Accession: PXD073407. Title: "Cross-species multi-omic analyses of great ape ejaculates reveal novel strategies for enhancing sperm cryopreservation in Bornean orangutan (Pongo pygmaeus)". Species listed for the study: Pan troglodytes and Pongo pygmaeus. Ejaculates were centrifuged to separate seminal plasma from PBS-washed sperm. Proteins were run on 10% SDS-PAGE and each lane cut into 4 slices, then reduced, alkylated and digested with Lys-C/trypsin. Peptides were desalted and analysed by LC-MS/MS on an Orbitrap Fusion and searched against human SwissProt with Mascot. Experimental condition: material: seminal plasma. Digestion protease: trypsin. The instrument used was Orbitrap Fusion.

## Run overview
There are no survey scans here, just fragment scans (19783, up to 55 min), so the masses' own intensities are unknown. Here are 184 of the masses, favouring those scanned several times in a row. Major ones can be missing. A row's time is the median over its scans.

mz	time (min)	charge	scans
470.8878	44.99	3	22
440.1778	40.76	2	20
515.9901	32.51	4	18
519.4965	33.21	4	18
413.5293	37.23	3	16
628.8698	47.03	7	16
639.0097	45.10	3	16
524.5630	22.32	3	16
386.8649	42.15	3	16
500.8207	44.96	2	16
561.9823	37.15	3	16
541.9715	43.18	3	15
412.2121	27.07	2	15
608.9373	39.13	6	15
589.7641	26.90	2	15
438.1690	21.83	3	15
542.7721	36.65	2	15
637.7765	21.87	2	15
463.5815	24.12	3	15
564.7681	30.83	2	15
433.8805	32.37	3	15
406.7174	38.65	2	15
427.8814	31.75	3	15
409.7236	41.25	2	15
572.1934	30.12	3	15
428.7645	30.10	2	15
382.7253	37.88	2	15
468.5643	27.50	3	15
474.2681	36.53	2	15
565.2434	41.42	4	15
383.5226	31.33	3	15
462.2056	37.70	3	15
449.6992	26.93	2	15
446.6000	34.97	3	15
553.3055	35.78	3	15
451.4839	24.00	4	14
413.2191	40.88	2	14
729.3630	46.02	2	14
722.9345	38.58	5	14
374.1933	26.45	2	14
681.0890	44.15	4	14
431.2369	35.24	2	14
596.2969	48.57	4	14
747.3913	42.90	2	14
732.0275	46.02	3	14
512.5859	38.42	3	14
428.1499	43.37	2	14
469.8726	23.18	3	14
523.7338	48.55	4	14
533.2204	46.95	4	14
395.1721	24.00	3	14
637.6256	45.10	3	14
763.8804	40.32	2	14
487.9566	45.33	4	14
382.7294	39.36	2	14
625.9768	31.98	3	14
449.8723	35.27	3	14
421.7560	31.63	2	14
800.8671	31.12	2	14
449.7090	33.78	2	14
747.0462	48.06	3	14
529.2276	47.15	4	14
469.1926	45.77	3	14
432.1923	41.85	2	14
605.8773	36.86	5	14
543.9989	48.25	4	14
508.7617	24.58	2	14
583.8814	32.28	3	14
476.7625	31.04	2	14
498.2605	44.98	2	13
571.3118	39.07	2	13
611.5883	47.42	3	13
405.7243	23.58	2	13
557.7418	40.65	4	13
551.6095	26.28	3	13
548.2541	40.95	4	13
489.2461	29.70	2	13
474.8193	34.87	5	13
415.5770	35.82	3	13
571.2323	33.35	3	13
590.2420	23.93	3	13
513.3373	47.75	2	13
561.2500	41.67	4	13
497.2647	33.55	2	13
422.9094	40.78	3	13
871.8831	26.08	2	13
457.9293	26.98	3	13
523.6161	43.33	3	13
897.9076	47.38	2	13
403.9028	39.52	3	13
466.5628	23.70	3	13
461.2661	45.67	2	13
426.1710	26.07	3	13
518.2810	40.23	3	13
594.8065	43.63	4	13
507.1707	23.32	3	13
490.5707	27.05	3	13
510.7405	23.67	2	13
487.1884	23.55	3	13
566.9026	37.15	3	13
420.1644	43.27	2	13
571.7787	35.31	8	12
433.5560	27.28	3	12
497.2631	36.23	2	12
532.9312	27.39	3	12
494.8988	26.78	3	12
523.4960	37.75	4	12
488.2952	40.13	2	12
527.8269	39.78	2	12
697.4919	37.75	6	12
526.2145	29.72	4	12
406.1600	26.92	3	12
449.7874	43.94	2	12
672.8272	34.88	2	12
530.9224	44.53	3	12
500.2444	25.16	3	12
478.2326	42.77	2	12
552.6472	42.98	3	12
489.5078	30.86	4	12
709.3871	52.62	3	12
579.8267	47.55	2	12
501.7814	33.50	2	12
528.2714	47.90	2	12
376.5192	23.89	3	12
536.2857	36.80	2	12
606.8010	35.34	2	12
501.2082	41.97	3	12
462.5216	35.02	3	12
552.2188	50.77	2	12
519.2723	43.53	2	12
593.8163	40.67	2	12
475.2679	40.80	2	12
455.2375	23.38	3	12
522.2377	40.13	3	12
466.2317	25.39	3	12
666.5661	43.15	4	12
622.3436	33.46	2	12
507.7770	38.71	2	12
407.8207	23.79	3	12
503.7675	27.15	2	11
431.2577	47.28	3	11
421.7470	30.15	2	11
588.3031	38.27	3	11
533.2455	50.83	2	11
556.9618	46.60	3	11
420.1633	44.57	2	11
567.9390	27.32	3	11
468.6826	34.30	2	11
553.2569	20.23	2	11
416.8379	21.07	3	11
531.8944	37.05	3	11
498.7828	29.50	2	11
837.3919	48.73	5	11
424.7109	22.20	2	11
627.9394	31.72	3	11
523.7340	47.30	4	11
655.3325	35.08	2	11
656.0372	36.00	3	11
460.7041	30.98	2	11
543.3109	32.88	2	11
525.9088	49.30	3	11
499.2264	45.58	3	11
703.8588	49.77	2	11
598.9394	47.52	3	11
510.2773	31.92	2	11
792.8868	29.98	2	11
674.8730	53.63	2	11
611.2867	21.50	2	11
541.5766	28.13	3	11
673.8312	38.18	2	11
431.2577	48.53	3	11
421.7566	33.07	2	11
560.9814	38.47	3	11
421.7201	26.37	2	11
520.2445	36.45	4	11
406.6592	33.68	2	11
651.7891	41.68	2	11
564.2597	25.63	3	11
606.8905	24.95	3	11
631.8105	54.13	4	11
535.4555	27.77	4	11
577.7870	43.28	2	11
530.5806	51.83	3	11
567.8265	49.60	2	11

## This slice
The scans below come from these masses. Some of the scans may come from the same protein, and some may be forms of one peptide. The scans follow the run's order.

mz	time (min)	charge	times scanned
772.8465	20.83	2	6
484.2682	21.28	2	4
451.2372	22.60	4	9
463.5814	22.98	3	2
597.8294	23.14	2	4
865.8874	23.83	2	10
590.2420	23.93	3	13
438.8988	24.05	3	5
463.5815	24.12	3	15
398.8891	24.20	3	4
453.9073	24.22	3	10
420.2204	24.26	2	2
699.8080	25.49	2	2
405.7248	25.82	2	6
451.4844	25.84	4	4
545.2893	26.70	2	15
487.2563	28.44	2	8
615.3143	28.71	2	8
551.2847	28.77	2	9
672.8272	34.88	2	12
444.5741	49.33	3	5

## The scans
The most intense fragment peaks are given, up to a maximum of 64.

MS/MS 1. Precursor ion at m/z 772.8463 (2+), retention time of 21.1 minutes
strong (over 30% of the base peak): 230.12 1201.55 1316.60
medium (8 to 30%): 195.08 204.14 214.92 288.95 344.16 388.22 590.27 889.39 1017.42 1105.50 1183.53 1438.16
Best match: TQNPSQDQGNSPSGK
Reliability: highly likely
Close rivals: none
Assigned peaks:
- b2, 230.12
- b3, 344.16
- y4, 388.22
- y9, 889.39
- y12-H2O, 1183.53
- y12, 1201.55

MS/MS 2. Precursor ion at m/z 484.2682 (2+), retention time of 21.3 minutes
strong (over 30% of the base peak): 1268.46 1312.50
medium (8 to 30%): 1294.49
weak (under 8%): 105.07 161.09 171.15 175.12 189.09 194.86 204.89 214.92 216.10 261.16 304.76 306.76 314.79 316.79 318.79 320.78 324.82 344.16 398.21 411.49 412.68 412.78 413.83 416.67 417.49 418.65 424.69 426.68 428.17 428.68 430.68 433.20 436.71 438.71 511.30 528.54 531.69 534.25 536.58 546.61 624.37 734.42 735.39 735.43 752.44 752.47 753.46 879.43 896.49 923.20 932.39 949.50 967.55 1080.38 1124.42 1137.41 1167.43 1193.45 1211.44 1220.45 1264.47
Best match: SQQLLHNK
Reliability: more likely than not
Close rivals: none
Assigned peaks:
- b2, 216.10
- y2, 261.16
- b3, 344.16
- y3, 398.21
- y4, 511.30
- y5, 624.37
- y6-NH3, 735.43
- y6, 752.44

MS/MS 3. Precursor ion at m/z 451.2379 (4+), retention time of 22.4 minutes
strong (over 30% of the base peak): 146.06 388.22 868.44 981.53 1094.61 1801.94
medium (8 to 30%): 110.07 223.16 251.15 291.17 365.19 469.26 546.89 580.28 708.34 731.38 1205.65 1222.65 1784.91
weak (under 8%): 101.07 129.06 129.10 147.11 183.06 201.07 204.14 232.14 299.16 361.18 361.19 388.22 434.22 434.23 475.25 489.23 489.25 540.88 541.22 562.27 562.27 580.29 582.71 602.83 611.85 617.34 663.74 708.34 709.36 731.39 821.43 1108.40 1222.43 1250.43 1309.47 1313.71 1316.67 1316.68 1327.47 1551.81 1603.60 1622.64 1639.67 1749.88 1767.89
Best match: HLGGSQQLLHNKQEGR
Reliability: almost certain
Close rivals: none
Assigned peaks:
- imm. Q, 101.07
- imm. H, 110.07
- a2, 223.16
- y2, 232.14
- b2, 251.15
- y3, 361.19
- b4, 365.19
- b5-H2O, 434.22
- y4, 489.25
- b6-H2O, 562.27
- b6, 580.29
- y10-H2O^2+, 602.83
- y5, 617.34
- b7, 708.34
- y6, 731.38
- b8, 821.43
- y7, 868.44
- y8, 981.53
- y9, 1094.61
- y10-NH3, 1205.65
- y10, 1222.65
- b12, 1313.71
- y14, 1551.81
- precursor, 1801.94

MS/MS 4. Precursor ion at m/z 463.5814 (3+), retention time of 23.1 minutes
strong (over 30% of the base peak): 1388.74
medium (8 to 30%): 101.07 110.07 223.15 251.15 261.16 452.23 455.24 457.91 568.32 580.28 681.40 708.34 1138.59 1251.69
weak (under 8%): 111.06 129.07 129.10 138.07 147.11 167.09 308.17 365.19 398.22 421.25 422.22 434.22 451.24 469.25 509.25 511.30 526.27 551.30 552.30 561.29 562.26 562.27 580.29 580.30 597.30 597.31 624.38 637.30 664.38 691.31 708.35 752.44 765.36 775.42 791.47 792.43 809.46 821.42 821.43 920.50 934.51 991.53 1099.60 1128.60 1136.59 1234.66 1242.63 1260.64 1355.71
Against scan 3, this peptide measures about 413.20 Da lighter. Recurring here: scan 3's b2, b4, b6, b7 and b8. Shifted by that mass: scan 3's y7 to 455.24 (y3 here), y8 to 568.32 (y4 here), y9 to 681.40 (y5 here), y10 to 809.46 (y6 here), y14 to 1138.59 (y10 here).
Best match: HLGGSQQLLH[Carbamidomethyl]NK
Reliability: more likely than not
Close rivals: none
Assigned peaks:
- imm. Q, 101.07
- imm. H, 110.07
- y1-H2O, 129.10
- y1, 147.11
- a2, 223.15
- b2, 251.15
- y2, 261.16
- b3, 308.17
- b4, 365.19
- internal LLH[Carbamidomethyl], 421.25
- internal LH[Carbamidomethyl]N, 422.22
- b5-H2O, 434.22
- b5, 452.23
- y3, 455.24
- precursor-NH3^3+, 457.91
- y10-NH3^2+, 561.29
- b6-H2O, 562.27
- y4, 568.32
- b6, 580.28
- y5-NH3, 664.38
- y5, 681.40
- b7-NH3, 691.31
- b7, 708.34
- y6-NH3, 792.43
- y6, 809.46
- b8, 821.43
- y7-NH3, 920.50
- b9, 934.51
- b10, 1128.60
- y10, 1138.59
- y11-NH3, 1234.66
- b11, 1242.63
- y11, 1251.69
- precursor, 1388.74

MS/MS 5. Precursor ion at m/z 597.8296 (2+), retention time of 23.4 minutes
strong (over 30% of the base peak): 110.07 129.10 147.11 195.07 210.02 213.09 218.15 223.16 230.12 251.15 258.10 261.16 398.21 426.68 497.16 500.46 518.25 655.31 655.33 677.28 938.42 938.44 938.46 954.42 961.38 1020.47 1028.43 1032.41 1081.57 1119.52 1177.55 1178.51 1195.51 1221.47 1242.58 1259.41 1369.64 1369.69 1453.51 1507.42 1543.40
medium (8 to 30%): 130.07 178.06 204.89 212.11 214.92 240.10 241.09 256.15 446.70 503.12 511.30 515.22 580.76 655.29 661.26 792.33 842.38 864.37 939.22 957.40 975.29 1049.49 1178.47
Best match: LGGSQQLLHNK
Reliability: more likely than not
Close rivals: none
Assigned peaks:
- imm. H, 110.07
- y1-H2O, 129.10
- y1, 147.11
- y2, 261.16
- y3, 398.21
- y4, 511.30
- y10, 1081.57

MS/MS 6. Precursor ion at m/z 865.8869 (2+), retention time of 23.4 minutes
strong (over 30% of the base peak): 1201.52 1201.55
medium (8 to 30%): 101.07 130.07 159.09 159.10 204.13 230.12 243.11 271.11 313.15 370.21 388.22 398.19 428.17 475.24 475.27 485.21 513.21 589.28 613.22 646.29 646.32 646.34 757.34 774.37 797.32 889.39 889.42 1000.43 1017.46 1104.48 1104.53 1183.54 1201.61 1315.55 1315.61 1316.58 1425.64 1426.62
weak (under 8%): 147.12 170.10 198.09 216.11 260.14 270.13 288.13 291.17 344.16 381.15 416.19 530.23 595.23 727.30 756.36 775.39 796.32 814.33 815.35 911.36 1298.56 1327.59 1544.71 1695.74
Relative to scan 1, the neutral mass is about 186.08 Da heavier. Recurring here: scan 1's y4, y9 and y12. Shifted by that mass: that scan's b2 to 416.19 (b3 here), b3 to 530.23 (b4 here).
Best match: WTQNPSQDQGNSPSGK
Reliability: almost certain
Close rivals: none
Assigned peaks:
- imm. Q, 101.07
- y2, 204.13
- internal TQ, 230.12
- internal QN, 243.11
- a2, 260.14
- b2-H2O, 270.13
- b2, 288.13
- internal PSQ, 313.15
- internal TQN, 344.16
- y4-H2O, 370.21
- y4, 388.22
- b3-H2O, 398.19
- b3, 416.19
- internal PSQD, 428.17
- b4-NH3, 513.21
- b4, 530.23
- y7, 646.32
- y8-H2O, 756.36
- y8-NH3, 757.34
- y8, 774.37
- y9, 889.39
- y10-NH3, 1000.43
- y10, 1017.46
- y11, 1104.48
- y12-H2O, 1183.54
- y12, 1201.55
- y13-NH3, 1298.56
- y13, 1315.61
- y14-H2O, 1425.64
- y14-NH3, 1426.62
- y15, 1544.71

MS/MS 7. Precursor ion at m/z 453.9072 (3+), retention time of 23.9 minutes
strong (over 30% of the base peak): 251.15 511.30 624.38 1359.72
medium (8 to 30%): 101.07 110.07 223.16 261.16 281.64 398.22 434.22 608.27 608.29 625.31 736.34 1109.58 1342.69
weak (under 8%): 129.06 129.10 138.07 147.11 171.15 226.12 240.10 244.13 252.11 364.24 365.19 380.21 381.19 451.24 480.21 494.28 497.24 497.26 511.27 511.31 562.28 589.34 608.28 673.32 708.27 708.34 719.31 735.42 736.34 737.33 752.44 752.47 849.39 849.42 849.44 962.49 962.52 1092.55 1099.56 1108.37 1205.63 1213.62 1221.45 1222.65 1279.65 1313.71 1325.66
Compared with scan 3, the neutral mass is about 442.22 Da lighter. The peaks in common include scan 3's b2 and b4. Shifted by that mass: that scan's y14 to 1109.58 (y10 here).
Best match: HLGGS[Formyl]QQLLHNK
Reliability: highly likely
Close rivals: none
Assigned peaks:
- imm. Q, 101.07
- imm. H, 110.07
- y1-H2O, 129.10
- y1, 147.11
- a2, 223.16
- y2-NH3, 244.13
- b2, 251.15
- internal HN, 252.11
- y2, 261.16
- b4, 365.19
- y3-H2O, 380.21
- y3-NH3, 381.19
- y3, 398.22
- b5, 480.21
- y4-NH3, 494.28
- y4, 511.30
- b6, 608.28
- y5, 624.38
- a7, 708.34
- b7-NH3, 719.31
- y6-NH3, 735.42
- b7, 736.34
- y6, 752.44
- b8, 849.42
- b9, 962.52
- y10-NH3, 1092.55
- b10, 1099.56
- y10, 1109.58
- y11-NH3, 1205.63
- b11, 1213.62
- y11, 1222.65
- precursor, 1359.72

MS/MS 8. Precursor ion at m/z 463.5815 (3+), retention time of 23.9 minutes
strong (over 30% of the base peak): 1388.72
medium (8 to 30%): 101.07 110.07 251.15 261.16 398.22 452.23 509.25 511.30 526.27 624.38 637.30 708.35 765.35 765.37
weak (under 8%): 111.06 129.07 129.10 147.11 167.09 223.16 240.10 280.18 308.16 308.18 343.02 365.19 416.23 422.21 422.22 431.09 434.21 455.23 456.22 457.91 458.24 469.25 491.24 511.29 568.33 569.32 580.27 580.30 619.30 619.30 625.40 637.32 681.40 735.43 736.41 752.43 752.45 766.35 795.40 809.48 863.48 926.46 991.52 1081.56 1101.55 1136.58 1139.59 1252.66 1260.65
Best match: [Carbamidomethyl]-HLGGSQQLLHNK
Reliability: about even
Close rivals: H[Carbamidomethyl]LGGSQQLLHNK, less likely
The peaks do not settle the modification site.
Assigned peaks for the first candidate:
- imm. Q, 101.07
- imm. H, 110.07
- y1-H2O, 129.10
- y1, 147.11
- a1, 167.09
- y2, 261.16
- a2, 280.18
- b3, 365.19
- y3, 398.22
- b4, 422.22
- precursor-NH3^3+, 457.91
- b5-H2O, 491.24
- b5, 509.25
- y4, 511.30
- b6-H2O, 619.30
- y5, 624.38
- b6, 637.30
- y6-NH3, 735.43
- y6, 752.43
- b7, 765.35
- y7-NH3, 863.48
- b9, 991.52
- y10, 1081.56

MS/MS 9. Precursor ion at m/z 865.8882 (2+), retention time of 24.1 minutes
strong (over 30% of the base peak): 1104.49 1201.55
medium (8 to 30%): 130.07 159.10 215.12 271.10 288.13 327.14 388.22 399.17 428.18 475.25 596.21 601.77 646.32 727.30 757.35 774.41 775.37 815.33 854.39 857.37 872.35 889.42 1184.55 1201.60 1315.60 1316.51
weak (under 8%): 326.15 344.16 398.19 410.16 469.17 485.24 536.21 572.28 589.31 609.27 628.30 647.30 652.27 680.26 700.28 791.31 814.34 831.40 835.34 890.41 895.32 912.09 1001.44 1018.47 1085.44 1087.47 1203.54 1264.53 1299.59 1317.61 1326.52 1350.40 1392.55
The same precursor as scan 6. The peaks in common include scan 6's b2, y4, y7, y11, y12 and y13.
Best match: WTQNPSQDQGNSPSGK
Reliability: highly likely
Close rivals: none
Assigned peaks:
- b2, 288.13
- y4, 388.22
- b3-H2O, 398.19
- b3-NH3, 399.17
- internal PSQD, 428.18
- y5, 475.25
- b5-H2O, 609.27
- y7-H2O, 628.30
- y7, 646.32
- y8-NH3, 757.35
- precursor-NH3^2+, 857.37
- y11-NH3, 1087.47
- y11, 1104.49
- y12, 1201.55
- y13, 1315.60
- b12-NH3, 1326.52

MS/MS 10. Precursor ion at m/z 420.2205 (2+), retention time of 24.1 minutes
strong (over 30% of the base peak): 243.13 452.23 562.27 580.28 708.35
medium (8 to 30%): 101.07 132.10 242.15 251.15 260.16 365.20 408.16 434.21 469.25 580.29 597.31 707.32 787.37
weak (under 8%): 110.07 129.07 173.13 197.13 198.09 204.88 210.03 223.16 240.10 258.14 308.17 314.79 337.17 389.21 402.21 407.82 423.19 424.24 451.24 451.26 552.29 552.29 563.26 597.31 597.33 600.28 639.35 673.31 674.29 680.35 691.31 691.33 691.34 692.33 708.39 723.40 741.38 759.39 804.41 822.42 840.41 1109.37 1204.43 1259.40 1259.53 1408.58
Against scan 3, this peptide measures about 962.50 Da lighter. Shared peaks include that scan's b2, b4, b6 and b7. Shifted by that mass: scan 3's y10 to 260.16 (y2 here).
Best match: HLGGSQQL
Reliability: almost certain
Close rivals: none
Assigned peaks:
- imm. Q, 101.07
- imm. H, 110.07
- y1, 132.10
- a2, 223.16
- y2-H2O, 242.15
- y2-NH3, 243.13
- b2, 251.15
- y2, 260.16
- b3, 308.17
- b4, 365.20
- b5-H2O, 434.21
- b5, 452.23
- a6, 552.29
- b6-H2O, 562.27
- b6-NH3, 563.26
- b6, 580.28
- a7, 680.35
- b7-NH3, 691.31
- b7, 708.35

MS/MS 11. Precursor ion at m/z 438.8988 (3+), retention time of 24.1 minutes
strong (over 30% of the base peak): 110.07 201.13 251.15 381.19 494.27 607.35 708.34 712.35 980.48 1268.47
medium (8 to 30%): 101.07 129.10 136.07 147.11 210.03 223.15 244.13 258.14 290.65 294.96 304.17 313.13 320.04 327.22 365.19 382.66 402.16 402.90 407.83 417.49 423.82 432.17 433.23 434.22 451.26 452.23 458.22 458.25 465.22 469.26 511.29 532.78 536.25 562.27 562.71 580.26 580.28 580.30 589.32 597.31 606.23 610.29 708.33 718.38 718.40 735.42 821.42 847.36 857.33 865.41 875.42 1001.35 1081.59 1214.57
Compared with scan 7, this peptide measures about 45.03 Da lighter. Shared peaks include that scan's b2, b4 and y1.
Best match: HLGGSQQLLHN[Ammonia-loss]K
Reliability: more likely than not
Close rivals: none
Assigned peaks:
- imm. H, 110.07
- y1-H2O, 129.10
- y1, 147.11
- a2, 223.15
- y2, 244.13
- b2, 251.15
- b6^2+, 290.65
- b4, 365.19
- y3, 381.19
- precursor-NH3^3+, 433.23
- b5-H2O, 434.22
- b5, 452.23
- y4, 494.27
- y10^2+, 532.78
- b6-H2O, 562.27
- b6, 580.28
- y11^2+, 589.32
- y5, 607.35
- b7, 708.34
- y6-NH3, 718.38
- y6, 735.42
- b8, 821.42

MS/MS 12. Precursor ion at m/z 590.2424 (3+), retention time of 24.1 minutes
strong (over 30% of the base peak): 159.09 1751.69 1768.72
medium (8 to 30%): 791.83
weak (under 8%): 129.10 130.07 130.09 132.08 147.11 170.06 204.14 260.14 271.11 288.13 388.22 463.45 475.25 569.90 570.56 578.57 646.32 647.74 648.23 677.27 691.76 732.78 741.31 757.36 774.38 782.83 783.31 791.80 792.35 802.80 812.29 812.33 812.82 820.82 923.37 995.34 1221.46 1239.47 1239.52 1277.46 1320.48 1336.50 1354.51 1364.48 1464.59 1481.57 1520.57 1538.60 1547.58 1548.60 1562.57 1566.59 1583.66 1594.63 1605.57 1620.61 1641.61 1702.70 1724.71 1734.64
Against scan 9, the neutral mass is about 37.94 Da heavier. Shared peaks include that scan's b2, y4, y5 and y7. Moved by the same mass: that scan's y12 to 1239.47.
Best match: WTQNPSQDQGNSPSGK with a calcium ion in place of two protons (+37.947 Da); the site is not settled
Reliability: highly likely
Close rivals: none
Assigned peaks:
- y1-H2O, 129.10
- y1-NH3, 130.09
- y1, 147.11
- imm. W, 159.09
- y2, 204.14
- a2, 260.14
- b2, 288.13
- y4, 388.22
- y5, 475.25
- y7, 646.32
- y13^2+, 677.27
- y14-NH3^2+, 732.78
- y14^2+, 741.31
- y8-NH3, 757.36
- y8, 774.38
- y15-H2O^2+, 782.83
- y15-NH3^2+, 783.31
- y15^2+, 791.83
- b8, 995.34
- y12-H2O, 1221.46
- y12, 1239.47
- b11-NH3, 1277.46
- y13-NH3, 1336.50
- b12-NH3, 1364.48
- y14-NH3, 1464.59
- y14, 1481.57
- b14-H2O, 1547.58
- b15-NH3, 1605.57
- precursor, 1768.72

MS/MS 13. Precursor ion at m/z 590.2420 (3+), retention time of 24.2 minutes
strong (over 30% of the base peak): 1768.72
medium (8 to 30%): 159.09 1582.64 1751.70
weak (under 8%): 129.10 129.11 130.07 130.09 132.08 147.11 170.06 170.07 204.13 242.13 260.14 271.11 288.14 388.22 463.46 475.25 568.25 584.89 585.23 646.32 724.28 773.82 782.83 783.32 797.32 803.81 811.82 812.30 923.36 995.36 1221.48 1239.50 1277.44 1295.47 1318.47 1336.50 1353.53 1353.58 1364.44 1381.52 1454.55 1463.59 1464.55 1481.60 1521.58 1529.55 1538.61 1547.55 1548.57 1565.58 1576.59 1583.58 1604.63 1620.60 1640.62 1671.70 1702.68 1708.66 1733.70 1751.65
The same precursor as scan 12 and at about the same time. The peaks in common include that scan's b8, y1, y2, y4, y5, y7, y12 and y14.
Best match: WTQNPSQDQGNSPSGK, carrying a calcium ion in place of two protons (+37.947 Da) at an undetermined site
Reliability: highly likely
Close rivals: none
Assigned peaks:
- y1-NH3, 130.09
- y1, 147.11
- imm. W, 159.09
- y2, 204.13
- a2, 260.14
- b2, 288.14
- y4, 388.22
- y5, 475.25
- y7, 646.32
- y15-H2O^2+, 782.83
- y15-NH3^2+, 783.32
- b8, 995.36
- y12-H2O, 1221.48
- y12, 1239.50
- b11-NH3, 1277.44
- y13-NH3, 1336.50
- y13, 1353.53
- b12, 1381.52
- y14-H2O, 1463.59
- y14-NH3, 1464.55
- y14, 1481.60
- b14-NH3, 1548.57
- b14, 1565.58
- y15, 1582.64
- b15-H2O, 1604.63
- precursor, 1768.72

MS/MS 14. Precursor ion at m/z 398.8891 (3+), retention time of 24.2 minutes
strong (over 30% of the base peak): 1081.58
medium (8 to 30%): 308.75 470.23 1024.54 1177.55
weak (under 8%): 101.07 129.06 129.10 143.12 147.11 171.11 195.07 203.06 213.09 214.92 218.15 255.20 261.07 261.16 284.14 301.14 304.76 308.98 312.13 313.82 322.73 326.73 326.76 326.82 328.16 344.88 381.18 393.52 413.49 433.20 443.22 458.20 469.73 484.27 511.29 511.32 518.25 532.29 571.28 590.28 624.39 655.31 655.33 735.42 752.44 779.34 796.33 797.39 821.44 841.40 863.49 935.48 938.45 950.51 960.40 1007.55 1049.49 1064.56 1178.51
Against scan 7, this peptide measures about 165.05 Da lighter. Shared peaks include scan 7's y1, y2, y4, y5 and y6. Shifted by that mass: scan 7's b6 to 443.22 (b5 here), b7 to 571.28 (b6 here).
Best match: LGGSQQLLHNK
Reliability: almost certain
Close rivals: none
Assigned peaks:
- imm. Q, 101.07
- a2, 143.12
- y1, 147.11
- b2, 171.11
- y2, 261.16
- b5, 443.22
- y8^2+, 484.27
- y4, 511.29
- y10-H2O^2+, 532.29
- b6, 571.28
- y5, 624.39
- y6-NH3, 735.42
- y6, 752.44
- y7-NH3, 863.49
- y8-NH3, 950.51
- y9, 1024.54
- y10-NH3, 1064.56
- y10, 1081.58

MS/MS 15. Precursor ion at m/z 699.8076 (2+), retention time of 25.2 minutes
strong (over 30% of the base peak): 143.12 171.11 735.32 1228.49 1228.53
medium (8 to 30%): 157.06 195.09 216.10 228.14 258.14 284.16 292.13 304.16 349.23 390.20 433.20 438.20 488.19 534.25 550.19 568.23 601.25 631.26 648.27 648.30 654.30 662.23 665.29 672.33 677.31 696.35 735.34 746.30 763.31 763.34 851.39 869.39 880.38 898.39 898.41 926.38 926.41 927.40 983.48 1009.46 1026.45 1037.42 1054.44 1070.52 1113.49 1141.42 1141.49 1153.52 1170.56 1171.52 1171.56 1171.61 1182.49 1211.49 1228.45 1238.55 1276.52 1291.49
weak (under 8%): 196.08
Best match: GISSQYS[Formyl]NTEER
Reliability: more likely than not
Close rivals: GISS[Formyl]QYSNTEER, less likely
The peaks do not settle the modification site.
Assigned peaks for the first candidate:
- a2, 143.12
- b2, 171.11
- b3, 258.14
- y2, 304.16
- y3, 433.20
- y4, 534.25
- y5-NH3, 631.26
- y5, 648.30
- y6-NH3, 746.30
- y6, 763.31
- y7, 926.38
- y8-NH3, 1037.42
- y8, 1054.44
- y9, 1141.49
- y10-NH3, 1211.49
- y10, 1228.53

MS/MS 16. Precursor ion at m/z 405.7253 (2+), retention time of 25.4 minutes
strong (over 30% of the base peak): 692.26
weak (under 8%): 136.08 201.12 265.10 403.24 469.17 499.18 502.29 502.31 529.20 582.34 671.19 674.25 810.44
Best match: DLNALHK
Reliability: about even
Close rivals: none
Assigned peaks:
- a2, 201.12
- y5, 582.34
- precursor, 810.44

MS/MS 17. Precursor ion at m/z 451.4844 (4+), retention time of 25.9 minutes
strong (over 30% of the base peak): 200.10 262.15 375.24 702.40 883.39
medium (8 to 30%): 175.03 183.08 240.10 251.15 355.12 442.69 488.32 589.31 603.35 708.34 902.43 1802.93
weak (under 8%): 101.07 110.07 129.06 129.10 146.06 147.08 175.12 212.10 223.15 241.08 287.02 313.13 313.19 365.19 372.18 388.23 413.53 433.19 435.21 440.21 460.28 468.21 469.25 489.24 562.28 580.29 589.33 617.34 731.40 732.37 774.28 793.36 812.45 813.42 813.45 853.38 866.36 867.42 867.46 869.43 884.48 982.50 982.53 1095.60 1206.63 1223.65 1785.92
Compared with scan 3, this peptide measures about 0.99 Da heavier. The peaks in common include scan 3's b2, b4, b6, b7, y4 and y5. Moved by the same mass: scan 3's y6 to 732.37, y7 to 869.43, y8 to 982.50, y9 to 1095.60, y10 to 1223.65.
Best match: HLGGSQQLLHN[Deamidated]KQEGR
Reliability: highly likely
Close rivals: none
Assigned peaks:
- imm. H, 110.07
- y1, 175.12
- a2, 223.15
- b2, 251.15
- b4, 365.19
- y7^2+, 435.21
- y4, 489.24
- b6, 580.29
- y5, 617.34
- b7, 708.34
- y6, 732.37
- y7, 869.43
- y8, 982.50
- y9, 1095.60
- y10-NH3, 1206.63
- y10, 1223.65
- precursor, 1802.93

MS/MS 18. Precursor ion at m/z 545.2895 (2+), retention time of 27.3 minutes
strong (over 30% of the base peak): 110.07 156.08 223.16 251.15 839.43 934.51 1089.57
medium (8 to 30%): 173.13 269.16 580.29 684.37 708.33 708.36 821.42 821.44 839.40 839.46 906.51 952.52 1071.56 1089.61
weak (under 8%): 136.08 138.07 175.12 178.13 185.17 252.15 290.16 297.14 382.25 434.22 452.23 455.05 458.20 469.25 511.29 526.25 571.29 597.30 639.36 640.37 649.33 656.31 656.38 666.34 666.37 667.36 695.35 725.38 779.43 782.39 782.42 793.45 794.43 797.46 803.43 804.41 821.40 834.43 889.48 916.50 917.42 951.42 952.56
Relative to scan 10, this peptide measures about 250.14 Da heavier. The peaks in common include that scan's b2, b6 and b7. Shifted by that mass: scan 10's y1 to 382.25 (y3 here).
Best match: HLGGSQQLLH
Reliability: almost certain
Close rivals: none
Assigned peaks:
- imm. H, 110.07
- y1-H2O, 138.07
- y1, 156.08
- a2, 223.16
- b2, 251.15
- y2, 269.16
- b3-H2O, 290.16
- y3, 382.25
- b5-H2O, 434.22
- b6, 580.29
- b7, 708.33
- y6-NH3, 708.36
- y7, 782.42
- b8-H2O, 803.43
- b8-NH3, 804.41
- b8, 821.42
- y8, 839.43
- b9-H2O, 916.50
- b9, 934.51
- y9, 952.52

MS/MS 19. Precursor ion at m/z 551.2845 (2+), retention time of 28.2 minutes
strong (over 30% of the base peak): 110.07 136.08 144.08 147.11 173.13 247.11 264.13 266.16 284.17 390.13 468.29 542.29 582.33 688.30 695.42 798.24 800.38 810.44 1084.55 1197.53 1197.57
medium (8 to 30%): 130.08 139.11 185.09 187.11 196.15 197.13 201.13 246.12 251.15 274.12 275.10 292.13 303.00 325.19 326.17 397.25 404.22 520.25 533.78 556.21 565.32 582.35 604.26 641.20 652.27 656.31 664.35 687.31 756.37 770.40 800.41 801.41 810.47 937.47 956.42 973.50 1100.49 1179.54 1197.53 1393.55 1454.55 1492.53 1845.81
Best match: QYDLNALHK
Reliability: almost certain
Close rivals: none
Assigned peaks:
- imm. H, 110.07
- y1-NH3, 130.08
- imm. Y, 136.08
- y1, 147.11
- internal LH, 251.15
- a2, 264.13
- b2-H2O, 274.12
- b2-NH3, 275.10
- y2, 284.17
- b2, 292.13
- b3-NH3, 390.13
- y4, 468.29
- b4, 520.25
- precursor-H2O^2+, 542.29
- y5-NH3, 565.32
- y5, 582.33
- b6-H2O, 687.31
- b6-NH3, 688.30
- y6, 695.42
- b7-H2O, 800.38
- y7, 810.44
- b8-H2O, 937.47
- y8, 973.50

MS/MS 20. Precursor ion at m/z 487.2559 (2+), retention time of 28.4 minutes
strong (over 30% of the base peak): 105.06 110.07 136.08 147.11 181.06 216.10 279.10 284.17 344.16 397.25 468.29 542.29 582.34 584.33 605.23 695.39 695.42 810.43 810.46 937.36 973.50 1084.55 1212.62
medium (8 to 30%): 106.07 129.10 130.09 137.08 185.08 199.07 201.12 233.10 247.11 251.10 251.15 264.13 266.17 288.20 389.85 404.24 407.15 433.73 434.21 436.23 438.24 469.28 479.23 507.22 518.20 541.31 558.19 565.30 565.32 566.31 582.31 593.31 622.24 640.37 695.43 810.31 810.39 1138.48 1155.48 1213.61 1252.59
Against scan 19, this peptide measures about 128.06 Da lighter. Recurring here: that scan's y1, y2, y4, y6 and y7.
Best match: YDLNALHK
Reliability: almost certain
Close rivals: none
Assigned peaks:
- imm. H, 110.07
- y1-NH3, 130.09
- imm. Y, 136.08
- imm. Y iso1, 137.08
- y1, 147.11
- a2, 251.10
- b2, 279.10
- y2, 284.17
- y3, 397.25
- y4, 468.29
- y5-NH3, 565.30
- y5, 582.34
- y6, 695.42
- b7-NH3, 810.39
- y7, 810.46

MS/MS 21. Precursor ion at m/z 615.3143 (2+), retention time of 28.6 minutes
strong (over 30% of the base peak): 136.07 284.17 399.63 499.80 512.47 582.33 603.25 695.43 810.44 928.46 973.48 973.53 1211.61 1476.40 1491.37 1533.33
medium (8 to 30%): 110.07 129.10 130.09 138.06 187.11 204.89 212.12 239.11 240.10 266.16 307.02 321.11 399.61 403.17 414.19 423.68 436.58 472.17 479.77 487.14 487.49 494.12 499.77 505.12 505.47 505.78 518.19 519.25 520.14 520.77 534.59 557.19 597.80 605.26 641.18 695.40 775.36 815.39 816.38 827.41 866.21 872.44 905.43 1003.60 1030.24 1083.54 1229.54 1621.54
Relative to scan 19, the neutral mass is about 128.06 Da heavier. Recurring here: scan 19's y2, y5, y6 and y7.
Best match: QQYDLNALHK
Reliability: almost certain
Close rivals: none
Assigned peaks:
- imm. H, 110.07
- y1-H2O, 129.10
- y1-NH3, 130.09
- imm. Y, 136.07
- b2-H2O, 239.11
- b2-NH3, 240.10
- y2, 284.17
- b4-NH3, 518.19
- y5, 582.33
- y6, 695.43
- y7, 810.44
- b8-H2O, 928.46
- y8, 973.53
- b9, 1083.54

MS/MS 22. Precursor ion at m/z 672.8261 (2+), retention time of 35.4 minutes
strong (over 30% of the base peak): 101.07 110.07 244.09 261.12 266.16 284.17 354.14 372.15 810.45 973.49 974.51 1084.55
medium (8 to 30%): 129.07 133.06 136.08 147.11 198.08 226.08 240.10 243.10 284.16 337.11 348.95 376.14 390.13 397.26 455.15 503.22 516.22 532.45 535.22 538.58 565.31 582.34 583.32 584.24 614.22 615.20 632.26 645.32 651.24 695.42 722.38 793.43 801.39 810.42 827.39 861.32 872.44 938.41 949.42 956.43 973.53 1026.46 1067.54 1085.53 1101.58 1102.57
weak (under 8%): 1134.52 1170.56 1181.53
Compared with scan 21, the neutral mass is about 115.02 Da heavier. The peaks in common include scan 21's y2, y5, y6, y7 and y8.
Best match: [Formyl]-SQQYDLNALHK
Reliability: more likely than not
Close rivals: S[Formyl]QQYDLNALHK, less likely
The peaks do not settle the modification site.
Assigned peaks for the first candidate:
- imm. Q, 101.07
- imm. H, 110.07
- y1, 147.11
- b2-H2O, 226.08
- b2, 244.09
- y2-H2O, 266.16
- y2, 284.17
- b3-H2O, 354.14
- b3, 372.15
- y3, 397.26
- b4, 535.22
- y5-NH3, 565.31
- y5, 582.34
- y6, 695.42
- y7-NH3, 793.43
- y7, 810.45
- y8, 973.53
- y9-NH3, 1084.55
- y9, 1101.58
- b10-NH3, 1181.53

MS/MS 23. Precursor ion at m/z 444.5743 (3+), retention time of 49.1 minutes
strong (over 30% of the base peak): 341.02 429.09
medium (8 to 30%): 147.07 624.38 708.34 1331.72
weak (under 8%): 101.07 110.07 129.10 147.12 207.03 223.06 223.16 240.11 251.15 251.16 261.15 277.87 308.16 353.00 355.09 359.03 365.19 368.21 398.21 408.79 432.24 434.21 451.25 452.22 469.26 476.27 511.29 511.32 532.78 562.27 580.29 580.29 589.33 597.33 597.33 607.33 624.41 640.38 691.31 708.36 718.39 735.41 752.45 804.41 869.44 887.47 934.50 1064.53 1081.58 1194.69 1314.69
Compared with scan 7, the neutral mass is about 28.00 Da lighter. Recurring here: scan 7's b2, b4, y2, y3, y4, y5 and y6. Moved by the same mass: that scan's b5 to 452.22, b6 to 580.29, b7 to 708.34, b9 to 934.50, y10 to 1081.58.
Best match: HLGGSQQLLHNK
Reliability: almost certain
Close rivals: none
Assigned peaks:
- imm. Q, 101.07
- imm. H, 110.07
- y1-H2O, 129.10
- a2, 223.16
- b2, 251.15
- y2, 261.15
- b4, 365.19
- y6-NH3^2+, 368.21
- y3, 398.21
- y7-NH3^2+, 432.24
- b5-H2O, 434.21
- b5, 452.22
- y4, 511.29
- y10-NH3^2+, 532.78
- b6-H2O, 562.27
- b6, 580.29
- y11-NH3^2+, 589.33
- y5, 624.38
- b7-NH3, 691.31
- b7, 708.34
- y6-NH3, 735.41
- y6, 752.45
- b8-NH3, 804.41
- b9, 934.50
- y10-NH3, 1064.53
- y10, 1081.58

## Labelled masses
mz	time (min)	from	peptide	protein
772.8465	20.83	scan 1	TQNPSQDQGNSPSGK	SEMG1
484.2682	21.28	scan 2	SQQLLHNK (uncertain)	SEMG1, if the peptide is right
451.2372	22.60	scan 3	HLGGSQQLLHNKQEGR	SEMG1
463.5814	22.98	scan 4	HLGGSQQLLH[Carbamidomethyl]NK (uncertain)	SEMG1, if the peptide is right
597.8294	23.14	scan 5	LGGSQQLLHNK (uncertain)	SEMG1, if the peptide is right
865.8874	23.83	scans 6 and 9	WTQNPSQDQGNSPSGK	SEMG1
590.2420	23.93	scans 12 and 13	WTQNPSQDQGNSPSGK + a calcium ion in place of two protons (+37.947 Da) (site open)	SEMG1
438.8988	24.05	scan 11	HLGGSQQLLHN[Ammonia-loss]K (uncertain)	SEMG1, if the peptide is right
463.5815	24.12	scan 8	[Carbamidomethyl]-HLGGSQQLLHNK (only a guess)	SEMG1, if the peptide is right
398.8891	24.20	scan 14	LGGSQQLLHNK	SEMG1
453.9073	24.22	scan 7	HLGGS[Formyl]QQLLHNK	SEMG1
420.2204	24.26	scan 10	HLGGSQQL	SEMG1
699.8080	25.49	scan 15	GISSQYS[Formyl]NTEER (site uncertain)	SEMG1
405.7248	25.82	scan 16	DLNALHK (uncertain)	SEMG1, if the peptide is right
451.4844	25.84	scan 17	HLGGSQQLLHN[Deamidated]KQEGR	SEMG1
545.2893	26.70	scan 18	HLGGSQQLLH	SEMG1
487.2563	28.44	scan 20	YDLNALHK	SEMG1
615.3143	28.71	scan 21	QQYDLNALHK	SEMG1
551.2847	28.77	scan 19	QYDLNALHK	SEMG1
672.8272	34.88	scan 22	[Formyl]-SQQYDLNALHK (site uncertain)	SEMG1
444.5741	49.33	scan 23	HLGGSQQLLHNK	SEMG1

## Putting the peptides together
- Scans 1, 3, 6, 7, 9, 10, 12, 13, 14, 15, 17, 18, 19, 20, 21, 22 and 23: 12 peptides of Semenogelin I isoform a preproprotein (SEMG1, A4K2P2). These scans cover residues 82-92, 99-114 and 138-165 of its 702 residues. Scans 2, 4, 5, 8, 11 and 16 may belong here too.